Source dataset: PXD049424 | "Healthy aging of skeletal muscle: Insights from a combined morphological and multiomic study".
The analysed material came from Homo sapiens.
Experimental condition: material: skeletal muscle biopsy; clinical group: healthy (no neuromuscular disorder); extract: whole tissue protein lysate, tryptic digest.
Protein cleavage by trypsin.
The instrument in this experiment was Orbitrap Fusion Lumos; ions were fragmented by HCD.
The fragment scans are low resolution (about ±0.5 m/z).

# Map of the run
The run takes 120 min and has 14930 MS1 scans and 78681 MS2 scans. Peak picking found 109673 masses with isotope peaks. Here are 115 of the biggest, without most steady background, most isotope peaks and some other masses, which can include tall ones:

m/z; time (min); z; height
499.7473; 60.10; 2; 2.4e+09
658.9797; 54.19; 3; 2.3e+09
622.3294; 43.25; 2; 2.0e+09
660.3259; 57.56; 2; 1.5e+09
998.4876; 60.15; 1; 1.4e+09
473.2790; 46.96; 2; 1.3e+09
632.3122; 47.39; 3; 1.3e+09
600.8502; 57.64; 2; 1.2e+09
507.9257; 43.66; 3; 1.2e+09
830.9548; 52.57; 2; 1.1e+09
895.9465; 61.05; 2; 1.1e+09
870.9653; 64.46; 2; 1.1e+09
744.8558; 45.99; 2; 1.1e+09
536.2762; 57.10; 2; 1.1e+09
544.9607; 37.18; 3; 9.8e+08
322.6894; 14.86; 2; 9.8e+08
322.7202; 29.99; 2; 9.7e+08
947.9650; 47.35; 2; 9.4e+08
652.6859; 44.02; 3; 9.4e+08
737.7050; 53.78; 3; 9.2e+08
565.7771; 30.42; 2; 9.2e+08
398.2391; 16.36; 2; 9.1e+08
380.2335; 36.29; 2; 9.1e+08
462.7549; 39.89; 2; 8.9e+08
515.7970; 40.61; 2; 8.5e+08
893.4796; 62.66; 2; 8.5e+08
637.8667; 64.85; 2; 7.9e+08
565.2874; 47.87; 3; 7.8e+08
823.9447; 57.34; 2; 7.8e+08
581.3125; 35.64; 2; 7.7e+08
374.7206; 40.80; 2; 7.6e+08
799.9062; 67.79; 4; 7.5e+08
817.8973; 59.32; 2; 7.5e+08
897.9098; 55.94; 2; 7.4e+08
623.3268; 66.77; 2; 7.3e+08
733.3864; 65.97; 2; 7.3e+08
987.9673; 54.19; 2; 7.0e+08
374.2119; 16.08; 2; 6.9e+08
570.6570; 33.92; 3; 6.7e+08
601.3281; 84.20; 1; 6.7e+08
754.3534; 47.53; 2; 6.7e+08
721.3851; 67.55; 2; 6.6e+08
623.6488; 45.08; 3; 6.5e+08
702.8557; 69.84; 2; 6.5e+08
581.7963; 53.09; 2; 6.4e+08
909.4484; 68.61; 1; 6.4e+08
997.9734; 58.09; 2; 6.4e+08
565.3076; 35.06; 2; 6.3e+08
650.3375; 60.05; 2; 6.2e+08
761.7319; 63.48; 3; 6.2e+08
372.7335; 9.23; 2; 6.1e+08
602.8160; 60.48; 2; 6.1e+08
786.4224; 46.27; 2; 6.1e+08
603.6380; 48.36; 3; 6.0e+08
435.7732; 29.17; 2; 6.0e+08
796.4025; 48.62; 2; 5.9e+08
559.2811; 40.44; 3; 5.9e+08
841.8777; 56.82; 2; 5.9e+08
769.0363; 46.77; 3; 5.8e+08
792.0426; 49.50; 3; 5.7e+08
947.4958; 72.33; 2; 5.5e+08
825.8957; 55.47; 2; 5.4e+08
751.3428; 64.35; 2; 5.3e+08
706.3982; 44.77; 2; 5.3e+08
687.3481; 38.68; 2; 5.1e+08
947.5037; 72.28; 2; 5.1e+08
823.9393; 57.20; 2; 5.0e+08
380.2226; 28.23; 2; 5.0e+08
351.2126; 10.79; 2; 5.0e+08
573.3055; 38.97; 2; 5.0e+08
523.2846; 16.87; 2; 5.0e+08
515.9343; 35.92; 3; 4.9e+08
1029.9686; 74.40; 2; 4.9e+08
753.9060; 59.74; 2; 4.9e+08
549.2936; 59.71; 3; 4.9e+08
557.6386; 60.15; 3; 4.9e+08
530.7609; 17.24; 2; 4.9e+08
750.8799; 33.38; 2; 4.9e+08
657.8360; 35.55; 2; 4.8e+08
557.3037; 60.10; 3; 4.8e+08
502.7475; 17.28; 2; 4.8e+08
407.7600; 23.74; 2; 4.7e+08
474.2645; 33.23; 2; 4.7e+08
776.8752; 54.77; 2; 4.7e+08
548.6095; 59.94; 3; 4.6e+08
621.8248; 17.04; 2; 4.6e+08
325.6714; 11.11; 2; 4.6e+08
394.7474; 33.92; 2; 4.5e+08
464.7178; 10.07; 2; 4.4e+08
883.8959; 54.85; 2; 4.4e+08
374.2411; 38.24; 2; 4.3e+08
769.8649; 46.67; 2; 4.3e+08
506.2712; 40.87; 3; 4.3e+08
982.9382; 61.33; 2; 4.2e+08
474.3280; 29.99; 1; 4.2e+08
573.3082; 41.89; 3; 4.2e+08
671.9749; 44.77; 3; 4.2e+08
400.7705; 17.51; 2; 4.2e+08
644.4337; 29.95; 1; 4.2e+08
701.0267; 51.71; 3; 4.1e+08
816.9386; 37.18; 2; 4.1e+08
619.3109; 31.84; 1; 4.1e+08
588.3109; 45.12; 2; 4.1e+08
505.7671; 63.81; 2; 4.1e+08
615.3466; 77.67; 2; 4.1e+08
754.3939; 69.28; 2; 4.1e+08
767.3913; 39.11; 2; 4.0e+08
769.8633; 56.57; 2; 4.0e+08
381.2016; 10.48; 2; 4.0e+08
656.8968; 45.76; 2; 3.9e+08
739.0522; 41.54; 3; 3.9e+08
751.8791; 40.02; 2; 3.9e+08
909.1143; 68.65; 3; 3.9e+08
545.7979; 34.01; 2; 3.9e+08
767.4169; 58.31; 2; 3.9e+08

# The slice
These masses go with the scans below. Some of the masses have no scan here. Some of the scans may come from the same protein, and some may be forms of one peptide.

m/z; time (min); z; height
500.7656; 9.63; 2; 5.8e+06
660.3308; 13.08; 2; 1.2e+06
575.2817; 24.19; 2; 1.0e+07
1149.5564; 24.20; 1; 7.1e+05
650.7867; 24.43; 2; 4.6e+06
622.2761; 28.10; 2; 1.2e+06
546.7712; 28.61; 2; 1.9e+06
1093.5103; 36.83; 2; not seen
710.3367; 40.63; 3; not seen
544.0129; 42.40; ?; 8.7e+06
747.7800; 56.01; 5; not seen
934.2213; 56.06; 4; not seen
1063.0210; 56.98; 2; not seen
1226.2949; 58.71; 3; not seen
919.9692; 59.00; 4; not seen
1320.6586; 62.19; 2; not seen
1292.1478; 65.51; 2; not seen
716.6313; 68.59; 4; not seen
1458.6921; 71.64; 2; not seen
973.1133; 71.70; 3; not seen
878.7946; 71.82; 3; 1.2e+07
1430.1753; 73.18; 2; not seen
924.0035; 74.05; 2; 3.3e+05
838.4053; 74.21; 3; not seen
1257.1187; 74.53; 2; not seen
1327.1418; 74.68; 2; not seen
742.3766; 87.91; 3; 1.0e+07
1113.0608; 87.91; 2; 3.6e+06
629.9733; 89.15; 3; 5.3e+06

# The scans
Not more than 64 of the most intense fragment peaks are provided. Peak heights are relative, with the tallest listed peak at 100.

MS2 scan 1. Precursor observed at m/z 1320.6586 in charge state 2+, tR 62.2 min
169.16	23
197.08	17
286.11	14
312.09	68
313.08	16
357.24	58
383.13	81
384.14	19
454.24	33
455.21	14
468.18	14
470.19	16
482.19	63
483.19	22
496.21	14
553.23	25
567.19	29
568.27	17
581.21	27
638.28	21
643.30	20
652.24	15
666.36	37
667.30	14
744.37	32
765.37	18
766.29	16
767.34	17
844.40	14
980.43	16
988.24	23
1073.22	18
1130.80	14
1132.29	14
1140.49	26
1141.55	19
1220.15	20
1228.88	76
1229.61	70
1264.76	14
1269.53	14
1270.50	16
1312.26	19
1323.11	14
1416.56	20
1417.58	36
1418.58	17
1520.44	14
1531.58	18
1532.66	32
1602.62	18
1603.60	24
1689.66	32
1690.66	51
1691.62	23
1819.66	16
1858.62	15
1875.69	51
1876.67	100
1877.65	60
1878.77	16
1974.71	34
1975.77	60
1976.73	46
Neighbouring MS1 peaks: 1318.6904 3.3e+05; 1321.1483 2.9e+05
Peptide: LAPVDAVVGESADFEC[+57.0215]HVTGTQPIK, 99%
From: Titin (TTN, Q8WZ42)
Peaks accounted for:
- y3, 357.24
- y6, 643.30
- y7, 744.37
- y9, 980.43
- y10, 1140.49
- y11, 1269.53
- y12, 1416.56
- y13, 1531.58
- y14, 1602.62
- y15, 1689.66
- y17, 1875.69
- y18, 1974.71
- y18++, 988.24
- y20++, 1073.22
- y21++, 1130.80
- y23++, 1228.88
- b5, 496.21
- b6, 567.19
- b7, 666.36
- b8, 765.37
- a7, 638.28
- a5 or y4-NH3, 468.18
- b7 isotope, 667.30
- y10 isotope, 1141.55

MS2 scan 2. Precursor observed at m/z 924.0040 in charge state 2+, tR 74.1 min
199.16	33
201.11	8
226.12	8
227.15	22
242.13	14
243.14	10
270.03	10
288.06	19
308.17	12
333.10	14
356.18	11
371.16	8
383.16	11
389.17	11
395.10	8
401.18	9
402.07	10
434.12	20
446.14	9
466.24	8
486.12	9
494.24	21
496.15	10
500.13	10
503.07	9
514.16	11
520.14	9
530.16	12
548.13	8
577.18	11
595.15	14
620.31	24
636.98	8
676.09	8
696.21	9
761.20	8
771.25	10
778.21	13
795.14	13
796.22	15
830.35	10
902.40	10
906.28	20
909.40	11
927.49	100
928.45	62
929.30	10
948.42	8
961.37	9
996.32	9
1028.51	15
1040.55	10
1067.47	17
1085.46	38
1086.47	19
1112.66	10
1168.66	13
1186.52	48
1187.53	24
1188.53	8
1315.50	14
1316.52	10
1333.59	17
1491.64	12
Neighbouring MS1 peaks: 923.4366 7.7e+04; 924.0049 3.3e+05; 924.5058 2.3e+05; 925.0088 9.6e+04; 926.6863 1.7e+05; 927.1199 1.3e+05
Peptide: ILEGTFTGTPPISVTWK, 99%
From: Titin (TTN, Q8WZ42)
Peaks accounted for:
- y2, 333.10
- y3, 434.12
- y5, 620.31
- y7, 830.35
- y8, 927.49
- y9, 1028.51
- y10, 1085.46
- y11, 1186.52
- y12, 1333.59
- y14, 1491.64
- b2, 227.15
- b3, 356.18
- b5, 514.16
- y8-H2O, 909.40
- y10-H2O, 1067.47
- b4-H2O, 395.10
- b5-H2O, 496.15
- b9-H2O, 902.40
- a2, 199.16
- a5, 486.12
- y8 isotope, 928.45
- y10 isotope, 1086.47
- y11 isotope, 1187.53

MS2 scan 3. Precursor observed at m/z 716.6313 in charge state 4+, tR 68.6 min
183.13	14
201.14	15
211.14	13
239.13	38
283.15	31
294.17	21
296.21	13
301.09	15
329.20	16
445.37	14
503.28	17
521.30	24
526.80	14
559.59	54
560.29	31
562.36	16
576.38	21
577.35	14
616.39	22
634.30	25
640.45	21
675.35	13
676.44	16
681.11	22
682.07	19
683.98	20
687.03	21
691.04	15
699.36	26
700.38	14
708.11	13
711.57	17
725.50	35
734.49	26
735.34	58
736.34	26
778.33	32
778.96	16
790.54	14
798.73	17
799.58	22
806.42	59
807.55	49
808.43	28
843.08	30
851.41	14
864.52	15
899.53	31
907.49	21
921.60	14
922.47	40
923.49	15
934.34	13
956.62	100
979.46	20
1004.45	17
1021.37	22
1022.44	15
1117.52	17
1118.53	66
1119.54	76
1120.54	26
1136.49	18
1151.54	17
Peptide: DGKPLKDSPNVQTSFLDNTATLNIFK, 90%
From: Titin (TTN, Q8WZ42)
Peaks accounted for:
- y2, 294.17
- y4, 521.30
- y5, 634.30
- y6, 735.34
- y7, 806.42
- y8, 907.49
- y10, 1136.49
- b3, 301.09
- b10++, 526.80
- b11, 1151.54
- b11++, 576.38
- b12++, 640.45
- b13++, 691.04
- b14++, 734.49
- b16++, 864.52
- y9-NH3, 1004.45
- y10-H2O, 1118.53
- b3-H2O, 283.15
- b14-H2O++, 725.50

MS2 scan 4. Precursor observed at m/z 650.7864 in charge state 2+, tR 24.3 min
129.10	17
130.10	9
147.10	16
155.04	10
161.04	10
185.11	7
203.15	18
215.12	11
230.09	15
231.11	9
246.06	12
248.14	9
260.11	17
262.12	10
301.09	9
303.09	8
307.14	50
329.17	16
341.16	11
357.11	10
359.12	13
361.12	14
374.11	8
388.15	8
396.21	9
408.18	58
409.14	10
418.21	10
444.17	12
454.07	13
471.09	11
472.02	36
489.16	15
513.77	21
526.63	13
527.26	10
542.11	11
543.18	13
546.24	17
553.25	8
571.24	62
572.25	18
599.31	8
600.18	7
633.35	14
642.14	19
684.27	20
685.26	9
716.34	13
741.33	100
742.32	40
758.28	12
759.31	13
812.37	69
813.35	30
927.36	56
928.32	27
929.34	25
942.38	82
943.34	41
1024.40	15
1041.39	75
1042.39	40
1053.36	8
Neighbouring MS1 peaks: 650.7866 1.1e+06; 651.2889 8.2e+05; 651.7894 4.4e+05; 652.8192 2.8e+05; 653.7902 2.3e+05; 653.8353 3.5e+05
Peptide: AGMNDAGLYTC[+57.0215]K, 99%
From: Titin (TTN, Q8WZ42)
Peaks accounted for:
- y1, 147.10
- y2, 307.14
- y3, 408.18
- y4, 571.24
- y5, 684.27
- y6, 741.33
- y7, 812.37
- y8, 927.36
- y9, 1041.39
- b2, 129.10
- b3, 260.11
- b4, 374.11
- b5, 489.16
- y4-H2O, 553.25
- y9-NH3, 1024.40
- b4-NH3, 357.11
- b5-H2O, 471.09
- b6-H2O, 542.11
- b6-NH3, 543.18
- b7-H2O, 599.31
- y3 isotope, 409.14
- y4 isotope, 572.25
- y5 isotope, 685.26
- y6 isotope, 742.32
- y7 isotope, 813.35
- y8 isotope, 928.32
- y9 isotope, 1042.39

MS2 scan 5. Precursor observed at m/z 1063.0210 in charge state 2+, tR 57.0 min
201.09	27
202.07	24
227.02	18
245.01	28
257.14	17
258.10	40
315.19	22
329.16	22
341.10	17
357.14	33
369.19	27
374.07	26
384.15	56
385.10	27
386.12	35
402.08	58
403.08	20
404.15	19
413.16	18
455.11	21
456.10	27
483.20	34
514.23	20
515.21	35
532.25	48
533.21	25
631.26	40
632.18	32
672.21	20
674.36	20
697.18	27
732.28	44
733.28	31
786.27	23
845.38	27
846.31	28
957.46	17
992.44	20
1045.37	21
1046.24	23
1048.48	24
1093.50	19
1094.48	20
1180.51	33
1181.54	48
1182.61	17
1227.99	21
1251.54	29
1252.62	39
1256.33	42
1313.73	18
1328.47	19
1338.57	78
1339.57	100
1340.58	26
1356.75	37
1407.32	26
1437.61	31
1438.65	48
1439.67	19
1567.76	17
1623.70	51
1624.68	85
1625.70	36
Peptide: AENSVGEVSASTFLTVQEQK as its M+1 isotope, 35%; or something unlisted, 65%
From: Titin (TTN, Q8WZ42), if the peptide is right
Peaks accounted for:
- y3, 404.15
- y4, 532.25
- y5, 631.26
- y6, 732.28
- y7, 845.38
- y8, 992.44
- y9, 1093.50
- y10, 1180.51
- y11, 1251.54
- y12, 1338.57
- y13, 1437.61
- y15, 1623.70
- b2, 201.09
- b3, 315.19
- b4, 402.08
- b8, 786.27
- y2-H2O, 257.14
- y3-H2O, 386.12
- y4-H2O, 514.23
- b4-H2O, 384.15
- b5-H2O, 483.20
- a4, 374.07
- b4 isotope, 403.08

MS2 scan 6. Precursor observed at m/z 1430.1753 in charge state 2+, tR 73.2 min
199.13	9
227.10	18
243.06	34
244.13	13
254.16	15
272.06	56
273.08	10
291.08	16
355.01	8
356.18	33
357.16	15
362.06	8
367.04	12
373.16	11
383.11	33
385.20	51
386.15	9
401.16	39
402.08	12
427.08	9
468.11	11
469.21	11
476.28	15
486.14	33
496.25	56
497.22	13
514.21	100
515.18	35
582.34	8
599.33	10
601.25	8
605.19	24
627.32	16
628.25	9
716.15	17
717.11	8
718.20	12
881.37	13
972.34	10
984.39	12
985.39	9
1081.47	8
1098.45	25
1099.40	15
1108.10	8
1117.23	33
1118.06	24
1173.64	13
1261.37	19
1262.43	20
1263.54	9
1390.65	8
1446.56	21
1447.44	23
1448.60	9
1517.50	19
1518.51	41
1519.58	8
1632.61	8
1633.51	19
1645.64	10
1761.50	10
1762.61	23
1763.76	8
Peptide: SAILEIPSSTVEDAGQYNCYIENASGK, 99%
From: Titin (TTN, Q8WZ42)
Peaks accounted for:
- y3, 291.08
- y4, 362.06
- y5, 476.28
- y6, 605.19
- y7, 718.20
- y8, 881.37
- y9, 984.39
- y11, 1261.37
- y13, 1446.56
- y14, 1517.50
- y15, 1632.61
- y21++, 1117.23
- y22++, 1173.64
- b3, 272.06
- b4, 385.20
- b5, 514.21
- b6, 627.32
- y18-H2O++, 972.34
- y21-H2O++, 1108.10
- b3-H2O, 254.16
- b4-H2O, 367.04
- b5-H2O, 496.25
- a5, 486.14
- a6, 599.33
- y10 or b11, 1098.45
- b4 isotope, 386.15
- b5-H2O isotope, 497.22
- b5 isotope, 515.18
- y9 isotope, 985.39
- y13 isotope, 1447.44

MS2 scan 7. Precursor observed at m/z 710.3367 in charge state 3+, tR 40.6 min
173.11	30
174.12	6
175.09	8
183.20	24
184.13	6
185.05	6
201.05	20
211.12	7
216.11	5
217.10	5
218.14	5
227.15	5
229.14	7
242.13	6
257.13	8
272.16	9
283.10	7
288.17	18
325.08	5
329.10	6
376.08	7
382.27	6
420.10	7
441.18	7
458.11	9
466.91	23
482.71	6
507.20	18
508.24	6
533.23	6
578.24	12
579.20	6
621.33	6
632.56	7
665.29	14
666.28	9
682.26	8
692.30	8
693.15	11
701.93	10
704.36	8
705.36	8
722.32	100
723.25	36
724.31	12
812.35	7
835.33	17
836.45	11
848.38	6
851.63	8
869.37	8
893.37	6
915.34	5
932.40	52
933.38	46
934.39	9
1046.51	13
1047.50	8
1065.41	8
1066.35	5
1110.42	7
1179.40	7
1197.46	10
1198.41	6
Peptide: SLAGQYSCTATNPIGSASSSAR, 99%
From: Titin (TTN, Q8WZ42)
Peaks accounted for:
- y1, 175.09
- y4, 420.10
- y5, 507.20
- y6, 578.24
- y7, 665.29
- y8, 722.32
- y9, 835.33
- y10, 932.40
- y10++, 466.91
- y11, 1046.51
- b2, 201.05
- b3, 272.16
- b4, 329.10
- b12, 1197.46
- b9-H2O, 893.37
- b11-H2O, 1065.41
- b11-H2O++, 533.23
- a2, 173.11
- y5 isotope, 508.24
- y8 isotope, 723.25
- y9 isotope, 836.45
- y11 isotope, 1047.50
- b11-H2O isotope, 1066.35
- b12 isotope, 1198.41

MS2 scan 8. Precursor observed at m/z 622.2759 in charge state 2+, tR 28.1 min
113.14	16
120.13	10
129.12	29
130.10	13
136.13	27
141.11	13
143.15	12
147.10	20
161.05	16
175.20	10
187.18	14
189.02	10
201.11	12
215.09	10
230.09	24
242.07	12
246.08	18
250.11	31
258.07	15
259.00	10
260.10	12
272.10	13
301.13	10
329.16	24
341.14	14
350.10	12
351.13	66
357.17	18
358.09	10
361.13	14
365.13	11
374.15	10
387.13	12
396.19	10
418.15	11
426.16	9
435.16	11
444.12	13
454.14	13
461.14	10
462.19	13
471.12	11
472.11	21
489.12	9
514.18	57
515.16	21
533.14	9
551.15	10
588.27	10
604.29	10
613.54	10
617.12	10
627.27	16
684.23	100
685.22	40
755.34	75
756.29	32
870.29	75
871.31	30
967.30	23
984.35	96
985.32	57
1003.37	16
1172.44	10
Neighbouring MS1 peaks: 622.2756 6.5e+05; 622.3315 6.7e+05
Compared with scan 4, this peptide measures about 57.02 Da lighter. The peaks in common include scan 4's b2, b3, b4, b5 and y1. Shifted by that mass: that scan's y2 to 250.11, y3 to 351.13, y4 to 514.18, y5 to 627.27, y6 to 684.23.
Peptide: AGMNDAGLYTCK, 99%
From: Titin (TTN, Q8WZ42)
Peaks accounted for:
- y1, 147.10
- y2, 250.11
- y3, 351.13
- y4, 514.18
- y5, 627.27
- y6, 684.23
- y7, 755.34
- y8, 870.29
- y9, 984.35
- y11, 1172.44
- b2, 129.12
- b3, 260.10
- b4, 374.15
- b5, 489.12
- b7, 617.12
- b3-H2O, 242.07
- b4-NH3, 357.17
- b5-H2O, 471.12
- b5-NH3, 472.11
- a5, 461.14
- immonium Y, 136.13
- y4 isotope, 515.16
- y6 isotope, 685.22
- y7 isotope, 756.29
- y8 isotope, 871.31
- y9 isotope, 985.32

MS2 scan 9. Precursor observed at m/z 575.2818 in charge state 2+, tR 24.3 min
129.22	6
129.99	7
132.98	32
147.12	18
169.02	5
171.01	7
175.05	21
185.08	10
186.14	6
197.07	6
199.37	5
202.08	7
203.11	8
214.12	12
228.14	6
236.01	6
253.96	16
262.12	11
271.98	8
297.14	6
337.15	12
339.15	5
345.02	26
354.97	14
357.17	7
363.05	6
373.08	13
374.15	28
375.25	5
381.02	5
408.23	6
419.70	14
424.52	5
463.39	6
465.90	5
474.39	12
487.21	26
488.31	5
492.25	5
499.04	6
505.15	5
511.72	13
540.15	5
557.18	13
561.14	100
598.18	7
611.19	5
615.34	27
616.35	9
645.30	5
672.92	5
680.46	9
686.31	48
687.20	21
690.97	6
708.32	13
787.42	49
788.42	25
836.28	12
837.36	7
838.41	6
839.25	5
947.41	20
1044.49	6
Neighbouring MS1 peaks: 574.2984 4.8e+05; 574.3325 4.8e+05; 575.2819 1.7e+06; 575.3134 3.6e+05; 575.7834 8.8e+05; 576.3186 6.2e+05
Peptide: DSC[+57.0215]TAQLNIK, 99%
From: Titin (TTN, Q8WZ42)
Peaks accounted for:
- y1, 147.12
- y3, 374.15
- y4, 487.21
- y5, 615.34
- y6, 686.31
- y7, 787.42
- y8, 947.41
- y8++, 474.39
- b2, 203.11
- b3, 363.05
- y1-NH3, 129.99
- y3-NH3, 357.17
- y5-NH3, 598.18
- b2-H2O, 185.08
- b3-H2O, 345.02
- b6-H2O, 645.30
- a2, 175.05
- y3 isotope, 375.25
- y4 isotope, 488.31
- y5 isotope, 616.35
- y6 isotope, 687.20
- y7 isotope, 788.42

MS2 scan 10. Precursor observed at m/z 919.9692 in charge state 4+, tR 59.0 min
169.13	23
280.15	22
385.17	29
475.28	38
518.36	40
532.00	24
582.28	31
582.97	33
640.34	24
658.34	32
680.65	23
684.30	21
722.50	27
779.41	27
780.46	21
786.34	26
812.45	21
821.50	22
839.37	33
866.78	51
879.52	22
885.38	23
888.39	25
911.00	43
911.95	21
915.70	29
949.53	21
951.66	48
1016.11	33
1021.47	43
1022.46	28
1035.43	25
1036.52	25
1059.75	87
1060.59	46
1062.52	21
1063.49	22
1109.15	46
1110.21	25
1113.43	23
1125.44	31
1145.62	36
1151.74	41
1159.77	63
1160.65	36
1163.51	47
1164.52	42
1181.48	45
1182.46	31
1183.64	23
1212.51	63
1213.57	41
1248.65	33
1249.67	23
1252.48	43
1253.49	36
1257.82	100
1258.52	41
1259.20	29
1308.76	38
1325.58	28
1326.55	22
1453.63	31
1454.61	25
Peptide: KPPVFDQHLTPVTVSEGEYVQLSCHVQGSEPIR, 99%
From: Titin (TTN, Q8WZ42)
Peaks accounted for:
- y3, 385.17
- y6, 658.34
- y7, 786.34
- y8, 885.38
- y10, 1125.44
- y11, 1212.51
- y12, 1325.58
- y13, 1453.63
- y17++, 951.66
- y18++, 1016.11
- y19++, 1059.75
- y20++, 1109.15
- y21++, 1159.77
- y23++, 1257.82
- b6, 684.30
- b7, 812.45
- b8, 949.53
- b8++, 475.28
- b9, 1062.52
- b9++, 532.00
- b10, 1163.51
- b10++, 582.28
- b12++, 680.65
- b16++, 888.39
- b19++, 1063.49
- y6-H2O, 640.34
- b16-H2O++, 879.52
- p-H2O++++, 915.70
- b10 isotope, 1164.52
- y11 isotope, 1213.57
- y12 isotope, 1326.55
- y13 isotope, 1454.61

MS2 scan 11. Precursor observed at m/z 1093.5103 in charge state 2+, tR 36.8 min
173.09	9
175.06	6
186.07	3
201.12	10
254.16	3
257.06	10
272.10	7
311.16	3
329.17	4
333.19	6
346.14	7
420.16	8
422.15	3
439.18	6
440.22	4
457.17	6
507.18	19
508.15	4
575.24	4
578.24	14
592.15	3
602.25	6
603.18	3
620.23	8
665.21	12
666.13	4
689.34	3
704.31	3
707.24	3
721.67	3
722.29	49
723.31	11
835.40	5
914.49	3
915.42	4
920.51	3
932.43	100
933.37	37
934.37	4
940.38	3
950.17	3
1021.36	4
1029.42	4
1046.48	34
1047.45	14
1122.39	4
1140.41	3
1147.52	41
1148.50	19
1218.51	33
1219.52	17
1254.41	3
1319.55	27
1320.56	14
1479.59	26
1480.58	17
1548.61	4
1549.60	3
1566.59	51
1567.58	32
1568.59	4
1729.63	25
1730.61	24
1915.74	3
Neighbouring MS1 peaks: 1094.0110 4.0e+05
Compared with scan 7, the neutral mass is about 57.02 Da heavier. The peaks in common include scan 7's y4, y5, y6, y7, y8, y9, y10 and y11. Shifted by that mass: that scan's b12 to 1254.41.
Peptide: SLAGQYSC[+57.0215]TATNPIGSASSSAR, 99%
From: Titin (TTN, Q8WZ42)
Peaks accounted for:
- y1, 175.06
- y3, 333.19
- y4, 420.16
- y5, 507.18
- y6, 578.24
- y7, 665.21
- y8, 722.29
- y9, 835.40
- y10, 932.43
- y11, 1046.48
- y12, 1147.52
- y13, 1218.51
- y14, 1319.55
- y15, 1479.59
- y16, 1566.59
- y17, 1729.63
- b2, 201.12
- b3, 272.10
- b4, 329.17
- b5, 457.17
- b6, 620.23
- b7, 707.24
- b11, 1140.41
- b12, 1254.41
- y8-H2O, 704.31
- y10-H2O, 914.49
- y10-NH3, 915.42
- y11-NH3, 1029.42
- y16-H2O, 1548.61
- y18-H2O++, 920.51
- b3-H2O, 254.16
- b4-H2O, 311.16
- b5-H2O, 439.18
- b6-H2O, 602.25
- b7-H2O, 689.34
- b10-H2O, 1021.36
- b11-H2O, 1122.39
- a2, 173.09
- a6, 592.15
- a9, 940.38
- y5 isotope, 508.15
- y7 isotope, 666.13
- y8 isotope, 723.31
- y10 isotope, 933.37
- y11 isotope, 1047.45
- y12 isotope, 1148.50
- y13 isotope, 1219.52
- y14 isotope, 1320.56
- y15 isotope, 1480.58
- y16 isotope, 1567.58
- y17 isotope, 1730.61

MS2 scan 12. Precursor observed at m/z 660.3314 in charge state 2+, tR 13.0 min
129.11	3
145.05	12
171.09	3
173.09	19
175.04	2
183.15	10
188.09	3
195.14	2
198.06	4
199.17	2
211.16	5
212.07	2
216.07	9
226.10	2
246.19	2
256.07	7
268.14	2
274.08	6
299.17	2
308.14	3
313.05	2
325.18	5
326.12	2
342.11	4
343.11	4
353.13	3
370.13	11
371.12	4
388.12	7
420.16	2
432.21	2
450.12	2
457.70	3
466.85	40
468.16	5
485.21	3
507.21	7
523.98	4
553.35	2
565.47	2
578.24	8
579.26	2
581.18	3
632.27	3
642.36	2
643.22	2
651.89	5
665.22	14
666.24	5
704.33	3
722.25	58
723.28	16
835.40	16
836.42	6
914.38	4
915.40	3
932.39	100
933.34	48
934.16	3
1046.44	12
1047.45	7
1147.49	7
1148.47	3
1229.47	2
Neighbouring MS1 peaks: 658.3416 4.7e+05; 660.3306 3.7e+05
Relative to scan 7, the neutral mass is about 809.34 Da lighter. Shared peaks include scan 7's y5, y6, y7, y8, y9, y10, y10++ and y11. Shifted by that mass: that scan's b12 to 388.12 (b4 here).
Peptide: TATNPIGSASSSAR, 99%
From: Titin (TTN, Q8WZ42)
Peaks accounted for:
- y1, 175.04
- y4, 420.16
- y5, 507.21
- y6, 578.24
- y7, 665.22
- y8, 722.25
- y9, 835.40
- y10, 932.39
- y10++, 466.85
- y11, 1046.44
- y12, 1147.49
- b2, 173.09
- b3, 274.08
- b4, 388.12
- b5, 485.21
- y8-H2O, 704.33
- y10-H2O, 914.38
- b3-H2O, 256.07
- b4-H2O, 370.13
- b5-NH3, 468.16
- b6-NH3, 581.18
- a2, 145.05
- y6 isotope, 579.26
- y7 isotope, 666.24
- y8 isotope, 723.28
- y9 isotope, 836.42
- y10 isotope, 933.34
- y11 isotope, 1047.45
- y12 isotope, 1148.47

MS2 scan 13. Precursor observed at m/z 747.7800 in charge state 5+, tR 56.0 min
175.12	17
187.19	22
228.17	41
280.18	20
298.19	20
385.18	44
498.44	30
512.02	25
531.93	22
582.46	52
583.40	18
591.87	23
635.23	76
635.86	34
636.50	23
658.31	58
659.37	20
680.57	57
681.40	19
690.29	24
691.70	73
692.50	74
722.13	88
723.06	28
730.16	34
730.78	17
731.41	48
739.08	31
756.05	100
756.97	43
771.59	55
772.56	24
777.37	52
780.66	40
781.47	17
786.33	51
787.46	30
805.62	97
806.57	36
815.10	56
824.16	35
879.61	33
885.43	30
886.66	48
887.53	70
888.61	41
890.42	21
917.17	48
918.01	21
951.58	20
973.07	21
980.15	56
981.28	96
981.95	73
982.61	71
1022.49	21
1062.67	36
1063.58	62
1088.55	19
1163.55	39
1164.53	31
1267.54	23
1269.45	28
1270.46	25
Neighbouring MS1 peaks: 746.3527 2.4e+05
Peptide: KPPVFDQHLTPVTVSEGEYVQLSC[+57.0215]HVQGSEPIR as its M+1 isotope, 85%; or something unlisted, 15%
From: Titin (TTN, Q8WZ42)
Peaks accounted for:
- y1, 175.12
- y3, 385.18
- y6, 658.31
- y7, 786.33
- y8, 885.43
- y9, 1022.49
- y9++, 512.02
- y10++, 591.87
- y11, 1269.45
- y13++, 756.05
- y16++, 951.58
- y17++, 980.15
- b9, 1062.67
- b9++, 531.93
- b10, 1163.55
- b10++, 582.46
- b12++, 680.57
- b13++, 730.78
- b14++, 780.66
- b15++, 824.16
- b17++, 917.17
- b18++, 981.28
- b23-H2O++, 1267.54
- y6 isotope, 659.37
- y7 isotope, 787.46
- b10 isotope, 1164.53
- y11 isotope, 1270.46

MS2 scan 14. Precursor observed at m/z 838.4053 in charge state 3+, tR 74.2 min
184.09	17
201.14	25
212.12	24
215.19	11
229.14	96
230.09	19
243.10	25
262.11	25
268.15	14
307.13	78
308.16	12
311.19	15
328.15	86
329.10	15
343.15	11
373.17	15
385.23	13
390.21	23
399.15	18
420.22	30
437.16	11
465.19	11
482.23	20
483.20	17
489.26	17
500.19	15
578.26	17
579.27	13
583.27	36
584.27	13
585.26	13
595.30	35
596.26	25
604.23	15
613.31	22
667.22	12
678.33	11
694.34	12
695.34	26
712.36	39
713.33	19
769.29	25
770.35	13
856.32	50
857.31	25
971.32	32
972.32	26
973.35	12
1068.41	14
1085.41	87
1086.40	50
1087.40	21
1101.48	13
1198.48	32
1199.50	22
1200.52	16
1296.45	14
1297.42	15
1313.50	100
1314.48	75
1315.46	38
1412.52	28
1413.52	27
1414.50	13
Peptide: NNVATLVFNQVDINDSGEYIC[+57.0215]K, 99%
From: Titin (TTN, Q8WZ42)
Peaks accounted for:
- y2, 307.13
- y3, 420.22
- y4, 583.27
- y6, 769.29
- y6++, 385.23
- y7, 856.32
- y8, 971.32
- y9, 1085.41
- y10, 1198.48
- y11, 1313.50
- y12, 1412.52
- b2, 229.14
- b3, 328.15
- b4, 399.15
- b5, 500.19
- b6, 613.31
- b10, 1101.48
- y9-NH3, 1068.41
- y11-NH3, 1296.45
- b2-NH3, 212.12
- b5-H2O, 482.23
- b6-H2O, 595.30
- a2, 201.14
- b7-H2O or y5-H2O, 694.34
- b7-NH3 or y5-NH3, 695.34
- b7 or y5, 712.36
- y4 isotope, 584.27
- y6 isotope, 770.35
- y7 isotope, 857.31
- y9 isotope, 1086.40
- y10 isotope, 1199.50
- y11 isotope, 1314.48
- y12 isotope, 1413.52

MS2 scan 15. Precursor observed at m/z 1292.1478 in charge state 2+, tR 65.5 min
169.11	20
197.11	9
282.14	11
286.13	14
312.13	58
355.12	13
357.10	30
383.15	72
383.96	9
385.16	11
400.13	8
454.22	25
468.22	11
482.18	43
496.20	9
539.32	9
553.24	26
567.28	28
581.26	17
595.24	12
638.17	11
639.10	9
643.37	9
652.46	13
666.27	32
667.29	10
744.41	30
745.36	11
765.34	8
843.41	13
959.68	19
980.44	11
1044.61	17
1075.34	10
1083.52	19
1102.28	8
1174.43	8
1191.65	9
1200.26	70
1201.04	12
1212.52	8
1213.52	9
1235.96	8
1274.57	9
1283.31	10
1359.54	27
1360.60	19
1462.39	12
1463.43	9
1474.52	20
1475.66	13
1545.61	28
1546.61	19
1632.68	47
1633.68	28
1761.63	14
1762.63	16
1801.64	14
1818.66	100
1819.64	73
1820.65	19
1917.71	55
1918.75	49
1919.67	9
Compared with scan 1, this peptide measures about 57.02 Da lighter. Shared peaks include scan 1's b5, b6, b7, b8, y3, y6, y7 and y9. Moved by the same mass: that scan's y10 to 1083.52, y11 to 1212.52, y12 to 1359.54, y13 to 1474.52, y14 to 1545.61.
Peptide: LAPVDAVVGESADFECHVTGTQPIK, 99%
From: Titin (TTN, Q8WZ42)
Peaks accounted for:
- y3, 357.10
- y6, 643.37
- y7, 744.41
- y8, 843.41
- y9, 980.44
- y10, 1083.52
- y11, 1212.52
- y12, 1359.54
- y13, 1474.52
- y14, 1545.61
- y15, 1632.68
- y16, 1761.63
- y17, 1818.66
- y18, 1917.71
- y18++, 959.68
- y20++, 1044.61
- y21++, 1102.28
- y23++, 1200.26
- b3, 282.14
- b5, 496.20
- b6, 567.28
- b7, 666.27
- b8, 765.34
- y17-NH3, 1801.64
- a6, 539.32
- a7, 638.17
- a5 or y4-NH3, 468.22
- p-H2O++, 1283.31
- b7 isotope, 667.29
- y7 isotope, 745.36
- y12 isotope, 1360.60
- y13 isotope, 1475.66
- y14 isotope, 1546.61
- y15 isotope, 1633.68
- y16 isotope, 1762.63
- y17 isotope, 1819.64
- y18 isotope, 1918.75

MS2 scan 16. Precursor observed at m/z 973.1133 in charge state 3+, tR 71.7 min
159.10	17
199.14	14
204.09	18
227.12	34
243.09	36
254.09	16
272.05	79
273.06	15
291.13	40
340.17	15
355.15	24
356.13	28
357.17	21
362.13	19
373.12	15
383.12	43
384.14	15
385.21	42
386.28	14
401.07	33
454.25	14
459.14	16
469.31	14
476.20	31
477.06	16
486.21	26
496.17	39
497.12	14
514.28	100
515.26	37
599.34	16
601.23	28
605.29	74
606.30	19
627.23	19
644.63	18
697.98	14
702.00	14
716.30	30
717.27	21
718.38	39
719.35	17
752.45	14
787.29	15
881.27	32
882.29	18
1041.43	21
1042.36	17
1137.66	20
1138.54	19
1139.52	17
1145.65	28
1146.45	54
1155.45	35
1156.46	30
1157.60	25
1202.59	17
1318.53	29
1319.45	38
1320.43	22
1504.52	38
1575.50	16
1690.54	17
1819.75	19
Peptide: SAILEIPSSTVEDAGQ[+0.9840]YNC[+57.0215]YIENASGK, 45%; or SAILEIPSSTVEDAGQYN[+0.9840]C[+57.0215]YIENASGK, 40%; or SAILEIPSSTVEDAGQYNC[+57.0215]YIEN[+0.9840]ASGK, 5%
From: Titin (TTN, Q8WZ42)
Fragments explained for the leading candidate:
- y2, 204.09
- y3, 291.13
- y4, 362.13
- y5, 476.20
- y6, 605.29
- y7, 718.38
- y8, 881.27
- y9, 1041.43
- y10, 1155.45
- y11, 1318.53
- y13, 1504.52
- y14, 1575.50
- y15, 1690.54
- y16, 1819.75
- y21++, 1146.45
- y22++, 1202.59
- b2, 159.10
- b3, 272.05
- b4, 385.21
- b5, 514.28
- b6, 627.23
- y5-NH3, 459.14
- b3-H2O, 254.09
- b5-H2O, 496.17
- a5, 486.21
- a6, 599.34
- b4 isotope, 386.28
- b5-H2O isotope, 497.12
- b5 isotope, 515.26
- y6 isotope, 606.30
- y7 isotope, 719.35
- y8 isotope, 882.29
- y9 isotope, 1042.36
- y10 isotope, 1156.46

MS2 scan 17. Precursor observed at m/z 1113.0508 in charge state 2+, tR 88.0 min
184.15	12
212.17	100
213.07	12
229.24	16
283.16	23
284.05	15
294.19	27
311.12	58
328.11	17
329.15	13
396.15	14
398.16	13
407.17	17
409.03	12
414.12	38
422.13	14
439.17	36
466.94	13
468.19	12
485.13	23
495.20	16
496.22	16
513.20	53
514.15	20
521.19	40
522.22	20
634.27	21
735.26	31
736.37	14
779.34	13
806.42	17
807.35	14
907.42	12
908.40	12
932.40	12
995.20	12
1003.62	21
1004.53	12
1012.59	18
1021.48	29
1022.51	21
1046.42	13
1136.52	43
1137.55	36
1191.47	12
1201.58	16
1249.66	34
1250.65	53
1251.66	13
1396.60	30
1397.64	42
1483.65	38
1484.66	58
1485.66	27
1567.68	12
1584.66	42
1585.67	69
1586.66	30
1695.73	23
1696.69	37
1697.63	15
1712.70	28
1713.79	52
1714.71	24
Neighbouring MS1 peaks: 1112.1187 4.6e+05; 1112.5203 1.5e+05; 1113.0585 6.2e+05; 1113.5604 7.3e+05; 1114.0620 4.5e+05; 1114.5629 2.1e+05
Compared with scan 3, this peptide measures about 638.41 Da lighter. Shared peaks include scan 3's y2, y4, y5, y6, y7, y8 and y10. Moved by the same mass: scan 3's b11 to 513.20 (b5 here).
Peptide: DSPNVQTSFLDNTATLNIFK, 90%
From: Titin (TTN, Q8WZ42)
Peaks accounted for:
- y2, 294.19
- y3, 407.17
- y4, 521.19
- y5, 634.27
- y6, 735.26
- y7, 806.42
- y8, 907.42
- y9, 1021.48
- y10, 1136.52
- y11, 1249.66
- y12, 1396.60
- y13, 1483.65
- y14, 1584.66
- y15, 1712.70
- b4, 414.12
- b5, 513.20
- y14-NH3, 1567.68
- y15-NH3, 1695.73
- b4-H2O, 396.15
- b5-H2O, 495.20
- b5-NH3, 496.22
- a5, 485.13
- b5 isotope, 514.15
- y6 isotope, 736.37
- y9 isotope, 1022.51
- y10 isotope, 1137.55

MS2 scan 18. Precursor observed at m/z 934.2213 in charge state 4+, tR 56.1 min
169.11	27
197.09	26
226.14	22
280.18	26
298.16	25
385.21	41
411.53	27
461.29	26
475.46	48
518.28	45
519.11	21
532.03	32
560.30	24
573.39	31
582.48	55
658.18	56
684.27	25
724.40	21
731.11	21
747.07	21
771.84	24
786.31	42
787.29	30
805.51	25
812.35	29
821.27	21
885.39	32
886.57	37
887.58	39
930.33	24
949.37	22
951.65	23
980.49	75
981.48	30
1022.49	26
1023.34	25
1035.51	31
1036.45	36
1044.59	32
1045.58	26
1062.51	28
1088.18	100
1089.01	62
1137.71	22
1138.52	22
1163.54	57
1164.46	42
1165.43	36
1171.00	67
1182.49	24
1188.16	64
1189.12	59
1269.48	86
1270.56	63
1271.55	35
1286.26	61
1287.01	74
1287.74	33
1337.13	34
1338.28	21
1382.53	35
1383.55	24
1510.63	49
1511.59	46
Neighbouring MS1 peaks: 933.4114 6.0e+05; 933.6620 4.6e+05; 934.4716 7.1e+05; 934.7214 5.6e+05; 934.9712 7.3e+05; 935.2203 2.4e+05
Compared with scan 10, this peptide measures about 57.01 Da heavier. The peaks in common include scan 10's b9, b9++, b10, b10++, y3, y6, y7 and y8. Moved by the same mass, divided by the ion's charge: that scan's y10 to 1182.49, y11 to 1269.48, y12 to 1382.53, y13 to 1510.63, y18++ to 1044.59.
Peptide: KPPVFDQHLTPVTVSEGEYVQLSC[+57.0215]HVQGSEPIR, 99%
From: Titin (TTN, Q8WZ42)
Peaks accounted for:
- y3, 385.21
- y6, 658.18
- y7, 786.31
- y8, 885.39
- y9, 1022.49
- y10, 1182.49
- y11, 1269.48
- y12, 1382.53
- y13, 1510.63
- y14++, 805.51
- y16++, 951.65
- y18++, 1044.59
- y19++, 1088.18
- y20++, 1137.71
- y21++, 1188.16
- y23++, 1286.26
- y24++, 1337.13
- b2, 226.14
- b6, 684.27
- b7, 812.35
- b8, 949.37
- b8++, 475.46
- b9, 1062.51
- b9++, 532.03
- b10, 1163.54
- b10++, 582.48
- b13++, 731.11
- b10 isotope, 1164.46
- y11 isotope, 1270.56
- y12 isotope, 1383.55
- y13 isotope, 1511.59

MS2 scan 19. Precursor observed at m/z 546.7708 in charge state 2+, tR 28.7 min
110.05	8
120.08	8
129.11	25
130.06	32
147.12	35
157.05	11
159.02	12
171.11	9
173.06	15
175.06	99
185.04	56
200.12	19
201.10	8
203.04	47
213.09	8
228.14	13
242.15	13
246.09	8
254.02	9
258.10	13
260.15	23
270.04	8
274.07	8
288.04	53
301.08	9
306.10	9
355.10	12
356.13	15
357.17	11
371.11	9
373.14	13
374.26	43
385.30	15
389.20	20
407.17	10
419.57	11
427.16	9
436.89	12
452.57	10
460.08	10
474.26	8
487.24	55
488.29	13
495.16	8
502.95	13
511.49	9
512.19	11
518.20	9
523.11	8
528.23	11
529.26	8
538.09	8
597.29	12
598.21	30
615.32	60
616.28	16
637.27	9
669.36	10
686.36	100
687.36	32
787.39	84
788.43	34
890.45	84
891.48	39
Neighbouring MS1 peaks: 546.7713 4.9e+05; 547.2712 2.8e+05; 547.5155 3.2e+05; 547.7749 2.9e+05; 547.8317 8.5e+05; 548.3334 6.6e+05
Against scan 9, the neutral mass is about 57.02 Da lighter. Recurring here: scan 9's b2, y1, y3, y4, y5, y6 and y7. Shifted by that mass: that scan's b3 to 306.10, y8 to 890.45.
Peptide: DSCTAQLNIK, 99%
From: Titin (TTN, Q8WZ42)
Peaks accounted for:
- y1, 147.12
- y2, 260.15
- y3, 374.26
- y4, 487.24
- y5, 615.32
- y6, 686.36
- y7, 787.39
- y8, 890.45
- b2, 203.04
- b3, 306.10
- b4, 407.17
- y1-H2O, 129.11
- y1-NH3, 130.06
- y2-H2O, 242.15
- y3-H2O, 356.13
- y6-NH3, 669.36
- b2-H2O, 185.04
- b3-H2O, 288.04
- b5-H2O, 460.08
- a2, 175.06
- y4 isotope, 488.29
- y5 isotope, 616.28
- y6 isotope, 687.36
- y7 isotope, 788.43
- y8 isotope, 891.48

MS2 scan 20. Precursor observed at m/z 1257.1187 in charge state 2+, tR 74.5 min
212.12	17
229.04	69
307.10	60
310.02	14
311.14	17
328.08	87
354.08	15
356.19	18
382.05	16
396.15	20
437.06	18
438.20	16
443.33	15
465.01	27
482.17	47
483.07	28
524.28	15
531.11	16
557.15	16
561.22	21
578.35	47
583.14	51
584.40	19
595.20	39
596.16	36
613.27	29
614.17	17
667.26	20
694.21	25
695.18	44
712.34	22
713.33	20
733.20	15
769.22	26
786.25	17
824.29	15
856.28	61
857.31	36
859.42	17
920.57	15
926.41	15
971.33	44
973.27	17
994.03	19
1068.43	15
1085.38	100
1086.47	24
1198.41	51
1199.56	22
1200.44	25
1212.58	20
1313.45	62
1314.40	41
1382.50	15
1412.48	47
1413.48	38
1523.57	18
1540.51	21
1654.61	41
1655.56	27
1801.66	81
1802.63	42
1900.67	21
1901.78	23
The same neutral mass as scan 14, in a different charge state and at about the same time. The peaks in common include that scan's y4, y6, y7, y8, y9, y10, y11 and y12.
Peptide: NNVATLVFNQVDINDSGEYIC[+57.0215]K, 90%
From: Titin (TTN, Q8WZ42)
Peaks accounted for:
- y2, 307.10
- y4, 583.14
- y6, 769.22
- y7, 856.28
- y8, 971.33
- y9, 1085.38
- y10, 1198.41
- y11, 1313.45
- y12, 1412.48
- y13, 1540.51
- y14, 1654.61
- y15, 1801.66
- y16, 1900.67
- b2, 229.04
- b3, 328.08
- b6, 613.27
- b7, 712.34
- b8, 859.42
- b9, 973.27
- b11, 1200.44
- y13-NH3, 1523.57
- b3-H2O, 310.02
- b3-NH3, 311.14
- b4-NH3, 382.05
- b5-H2O, 482.17
- b6-H2O, 595.20
- y5-H2O or b7-H2O, 694.21
- b7-NH3 or y5-NH3, 695.18
- y7 isotope, 857.31
- y9 isotope, 1086.47
- y10 isotope, 1199.56
- y11 isotope, 1314.40
- y12 isotope, 1413.48
- y14 isotope, 1655.56
- y15 isotope, 1802.63
- y16 isotope, 1901.78

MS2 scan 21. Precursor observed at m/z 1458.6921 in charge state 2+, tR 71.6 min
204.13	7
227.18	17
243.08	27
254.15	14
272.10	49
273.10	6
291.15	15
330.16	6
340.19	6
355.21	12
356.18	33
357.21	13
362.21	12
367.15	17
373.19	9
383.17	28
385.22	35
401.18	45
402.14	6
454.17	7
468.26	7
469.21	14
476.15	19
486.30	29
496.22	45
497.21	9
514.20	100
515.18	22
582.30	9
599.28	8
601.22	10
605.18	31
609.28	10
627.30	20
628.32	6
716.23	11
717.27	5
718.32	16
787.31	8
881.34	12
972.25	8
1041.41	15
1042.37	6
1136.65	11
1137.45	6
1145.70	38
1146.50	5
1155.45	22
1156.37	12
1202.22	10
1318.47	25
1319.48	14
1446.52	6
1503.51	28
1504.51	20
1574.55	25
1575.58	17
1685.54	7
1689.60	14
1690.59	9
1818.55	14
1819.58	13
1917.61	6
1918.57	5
Against scan 6, this peptide measures about 57.03 Da heavier. The peaks in common include that scan's b5, b6, y3, y4, y5, y6, y7 and y8. Moved by the same mass: scan 6's y9 to 1041.41, y11 to 1318.47, y13 to 1503.51, y14 to 1574.55, y15 to 1689.60.
Peptide: SAILEIPSSTVEDAGQYNC[+57.0215]YIENASGK, 90%
From: Titin (TTN, Q8WZ42)
Peaks accounted for:
- y2, 204.13
- y3, 291.15
- y4, 362.21
- y5, 476.15
- y6, 605.18
- y7, 718.32
- y8, 881.34
- y9, 1041.41
- y10, 1155.45
- y11, 1318.47
- y12, 1446.52
- y13, 1503.51
- y14, 1574.55
- y15, 1689.60
- y16, 1818.55
- y21++, 1145.70
- y22++, 1202.22
- b3, 272.10
- b4, 385.22
- b5, 514.20
- b6, 627.30
- y21-H2O++, 1136.65
- b3-H2O, 254.15
- b4-H2O, 367.15
- b5-H2O, 496.22
- b6-H2O, 609.28
- a5, 486.30
- a6, 599.28
- b5-H2O isotope, 497.21
- b5 isotope, 515.18
- b6 isotope, 628.32
- y9 isotope, 1042.37
- y10 isotope, 1156.37
- y11 isotope, 1319.48
- y13 isotope, 1504.51
- y14 isotope, 1575.58
- y15 isotope, 1690.59
- y16 isotope, 1819.58

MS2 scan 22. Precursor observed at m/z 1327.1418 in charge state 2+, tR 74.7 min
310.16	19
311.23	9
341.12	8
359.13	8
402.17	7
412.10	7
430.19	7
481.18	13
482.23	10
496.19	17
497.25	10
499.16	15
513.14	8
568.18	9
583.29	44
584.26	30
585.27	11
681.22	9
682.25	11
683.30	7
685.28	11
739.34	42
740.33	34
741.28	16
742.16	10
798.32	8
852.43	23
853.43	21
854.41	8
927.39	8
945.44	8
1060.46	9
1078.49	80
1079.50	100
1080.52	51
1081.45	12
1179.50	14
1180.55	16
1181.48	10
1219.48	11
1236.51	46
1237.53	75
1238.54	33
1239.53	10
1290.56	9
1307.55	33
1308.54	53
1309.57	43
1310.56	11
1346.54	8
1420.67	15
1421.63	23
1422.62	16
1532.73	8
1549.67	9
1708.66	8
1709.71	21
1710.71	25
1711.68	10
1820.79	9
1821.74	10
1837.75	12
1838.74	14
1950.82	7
Peptide: VSVGDSASLQC[+57.0215]Q[+0.9840]LAGTPEIGVSWYK, 70%; or VSVGDSASLQ[+0.9840]C[+57.0215]QLAGTPEIGVSWYK, 15%; or something unlisted, 15%
From: Titin (TTN, Q8WZ42)
Fragments explained for the leading candidate:
- y2, 310.16
- y3, 496.19
- y4, 583.29
- y5, 682.25
- y6, 739.34
- y7, 852.43
- y9, 1078.49
- y10, 1179.50
- y11, 1236.51
- y12, 1307.55
- y13, 1420.67
- y14, 1549.67
- y15, 1709.71
- y16, 1837.75
- y17, 1950.82
- b13, 1346.54
- y9-H2O, 1060.46
- y11-NH3, 1219.48
- y12-NH3, 1290.56
- y14-NH3, 1532.73
- y16-NH3, 1820.79
- b8-H2O, 685.28
- b9-H2O, 798.32
- b10-NH3, 927.39
- a5, 430.19
- y15 isotope, 1710.71
- y16-NH3 isotope, 1821.74
- y16 isotope, 1838.74

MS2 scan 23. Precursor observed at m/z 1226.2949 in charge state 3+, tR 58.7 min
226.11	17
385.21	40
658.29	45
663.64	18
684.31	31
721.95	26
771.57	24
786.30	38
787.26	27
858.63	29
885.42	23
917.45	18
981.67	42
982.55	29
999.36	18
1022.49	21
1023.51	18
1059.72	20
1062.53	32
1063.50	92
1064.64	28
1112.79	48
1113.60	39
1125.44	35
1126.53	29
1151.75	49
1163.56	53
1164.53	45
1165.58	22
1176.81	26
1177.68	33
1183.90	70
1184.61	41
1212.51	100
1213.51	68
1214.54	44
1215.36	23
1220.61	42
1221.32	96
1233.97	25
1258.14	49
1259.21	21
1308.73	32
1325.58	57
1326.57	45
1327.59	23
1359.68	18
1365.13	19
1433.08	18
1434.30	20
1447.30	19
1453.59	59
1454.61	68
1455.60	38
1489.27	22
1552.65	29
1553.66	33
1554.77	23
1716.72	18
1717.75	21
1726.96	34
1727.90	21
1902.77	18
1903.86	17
The same neutral mass as scan 10, in a different charge state and at about the same time. Recurring here: scan 10's y6, y7, y8, y10, y11, y12, y13 and y19++.
Peptide: KPPVFDQHLTPVTVSEGEYVQLSCHVQGSEPIR, 90%
From: Titin (TTN, Q8WZ42)
Peaks accounted for:
- y3, 385.21
- y6, 658.29
- y7, 786.30
- y8, 885.42
- y9, 1022.49
- y10, 1125.44
- y11, 1212.51
- y12, 1325.58
- y13, 1453.59
- y14, 1552.65
- y15++, 858.63
- y19++, 1059.72
- y25++, 1365.13
- y26++, 1433.08
- y32+++, 1183.90
- b2, 226.11
- b6, 684.31
- b9, 1062.53
- b10, 1163.56
- b12, 1359.68
- b17++, 917.45
- b18++, 981.67
- b19++, 1063.50
- b20++, 1112.79
- b21++, 1176.81
- b13-H2O++, 721.95
- y31-NH3++ or y31-H2O++, 1717.75
- p-H2O+++, 1220.61
- y10 isotope, 1126.53
- b10 isotope, 1164.53
- y11 isotope, 1213.51
- y12 isotope, 1326.57
- y14 isotope, 1553.66

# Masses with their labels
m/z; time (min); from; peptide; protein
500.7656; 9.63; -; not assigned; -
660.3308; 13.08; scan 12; TATNPIGSASSSAR; TTN
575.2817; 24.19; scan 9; DSC[+57.0215]TAQLNIK; TTN
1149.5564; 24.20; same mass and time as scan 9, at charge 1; DSC[+57.0215]TAQLNIK; TTN
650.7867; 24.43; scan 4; AGMNDAGLYTC[+57.0215]K; TTN
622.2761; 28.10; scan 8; AGMNDAGLYTCK; TTN
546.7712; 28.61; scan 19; DSCTAQLNIK; TTN
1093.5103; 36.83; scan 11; SLAGQYSC[+57.0215]TATNPIGSASSSAR; TTN
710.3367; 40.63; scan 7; SLAGQYSCTATNPIGSASSSAR; TTN
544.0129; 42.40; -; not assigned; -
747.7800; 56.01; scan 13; KPPVFDQHLTPVTVSEGEYVQLSC[+57.0215]HVQGSEPIR as its M+1 isotope; TTN
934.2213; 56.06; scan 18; KPPVFDQHLTPVTVSEGEYVQLSC[+57.0215]HVQGSEPIR; TTN
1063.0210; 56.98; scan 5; AENSVGEVSASTFLTVQEQK as its M+1 isotope (only a guess); TTN, if the peptide is right
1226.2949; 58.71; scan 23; KPPVFDQHLTPVTVSEGEYVQLSCHVQGSEPIR; TTN
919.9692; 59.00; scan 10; KPPVFDQHLTPVTVSEGEYVQLSCHVQGSEPIR; TTN
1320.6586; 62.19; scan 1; LAPVDAVVGESADFEC[+57.0215]HVTGTQPIK; TTN
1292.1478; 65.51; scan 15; LAPVDAVVGESADFECHVTGTQPIK; TTN
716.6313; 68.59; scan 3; DGKPLKDSPNVQTSFLDNTATLNIFK; TTN
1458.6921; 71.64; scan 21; SAILEIPSSTVEDAGQYNC[+57.0215]YIENASGK; TTN
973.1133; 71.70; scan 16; SAILEIPSSTVEDAGQ[+0.9840]YNC[+57.0215]YIENASGK (site uncertain); TTN
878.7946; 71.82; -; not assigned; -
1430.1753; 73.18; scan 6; SAILEIPSSTVEDAGQYNCYIENASGK; TTN
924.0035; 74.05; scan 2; ILEGTFTGTPPISVTWK; TTN
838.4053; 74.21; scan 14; NNVATLVFNQVDINDSGEYIC[+57.0215]K; TTN
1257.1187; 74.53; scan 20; NNVATLVFNQVDINDSGEYIC[+57.0215]K; TTN
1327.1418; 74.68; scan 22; VSVGDSASLQC[+57.0215]Q[+0.9840]LAGTPEIGVSWYK (site uncertain); TTN
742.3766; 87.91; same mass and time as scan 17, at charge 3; DSPNVQTSFLDNTATLNIFK; TTN
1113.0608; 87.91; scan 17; DSPNVQTSFLDNTATLNIFK; TTN
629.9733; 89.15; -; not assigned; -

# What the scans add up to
- Scans 1, 2, 3, 4, 6, 7, 8, 9, 10, 11, 12, 13, 14, 15, 16, 17, 18, 19, 20, 21, 22 and 23: 12 peptides of Titin (TTN, Q8WZ42). These scans cover residues 8813-8829, 8849-8875, 8899-8923, 8940-8961, 9020-9045, 9049-9070, 9086-9110, 9161-9170, 9239-9250 and 9271-9303 of its 34350 residues. Scan 5 may belong here too.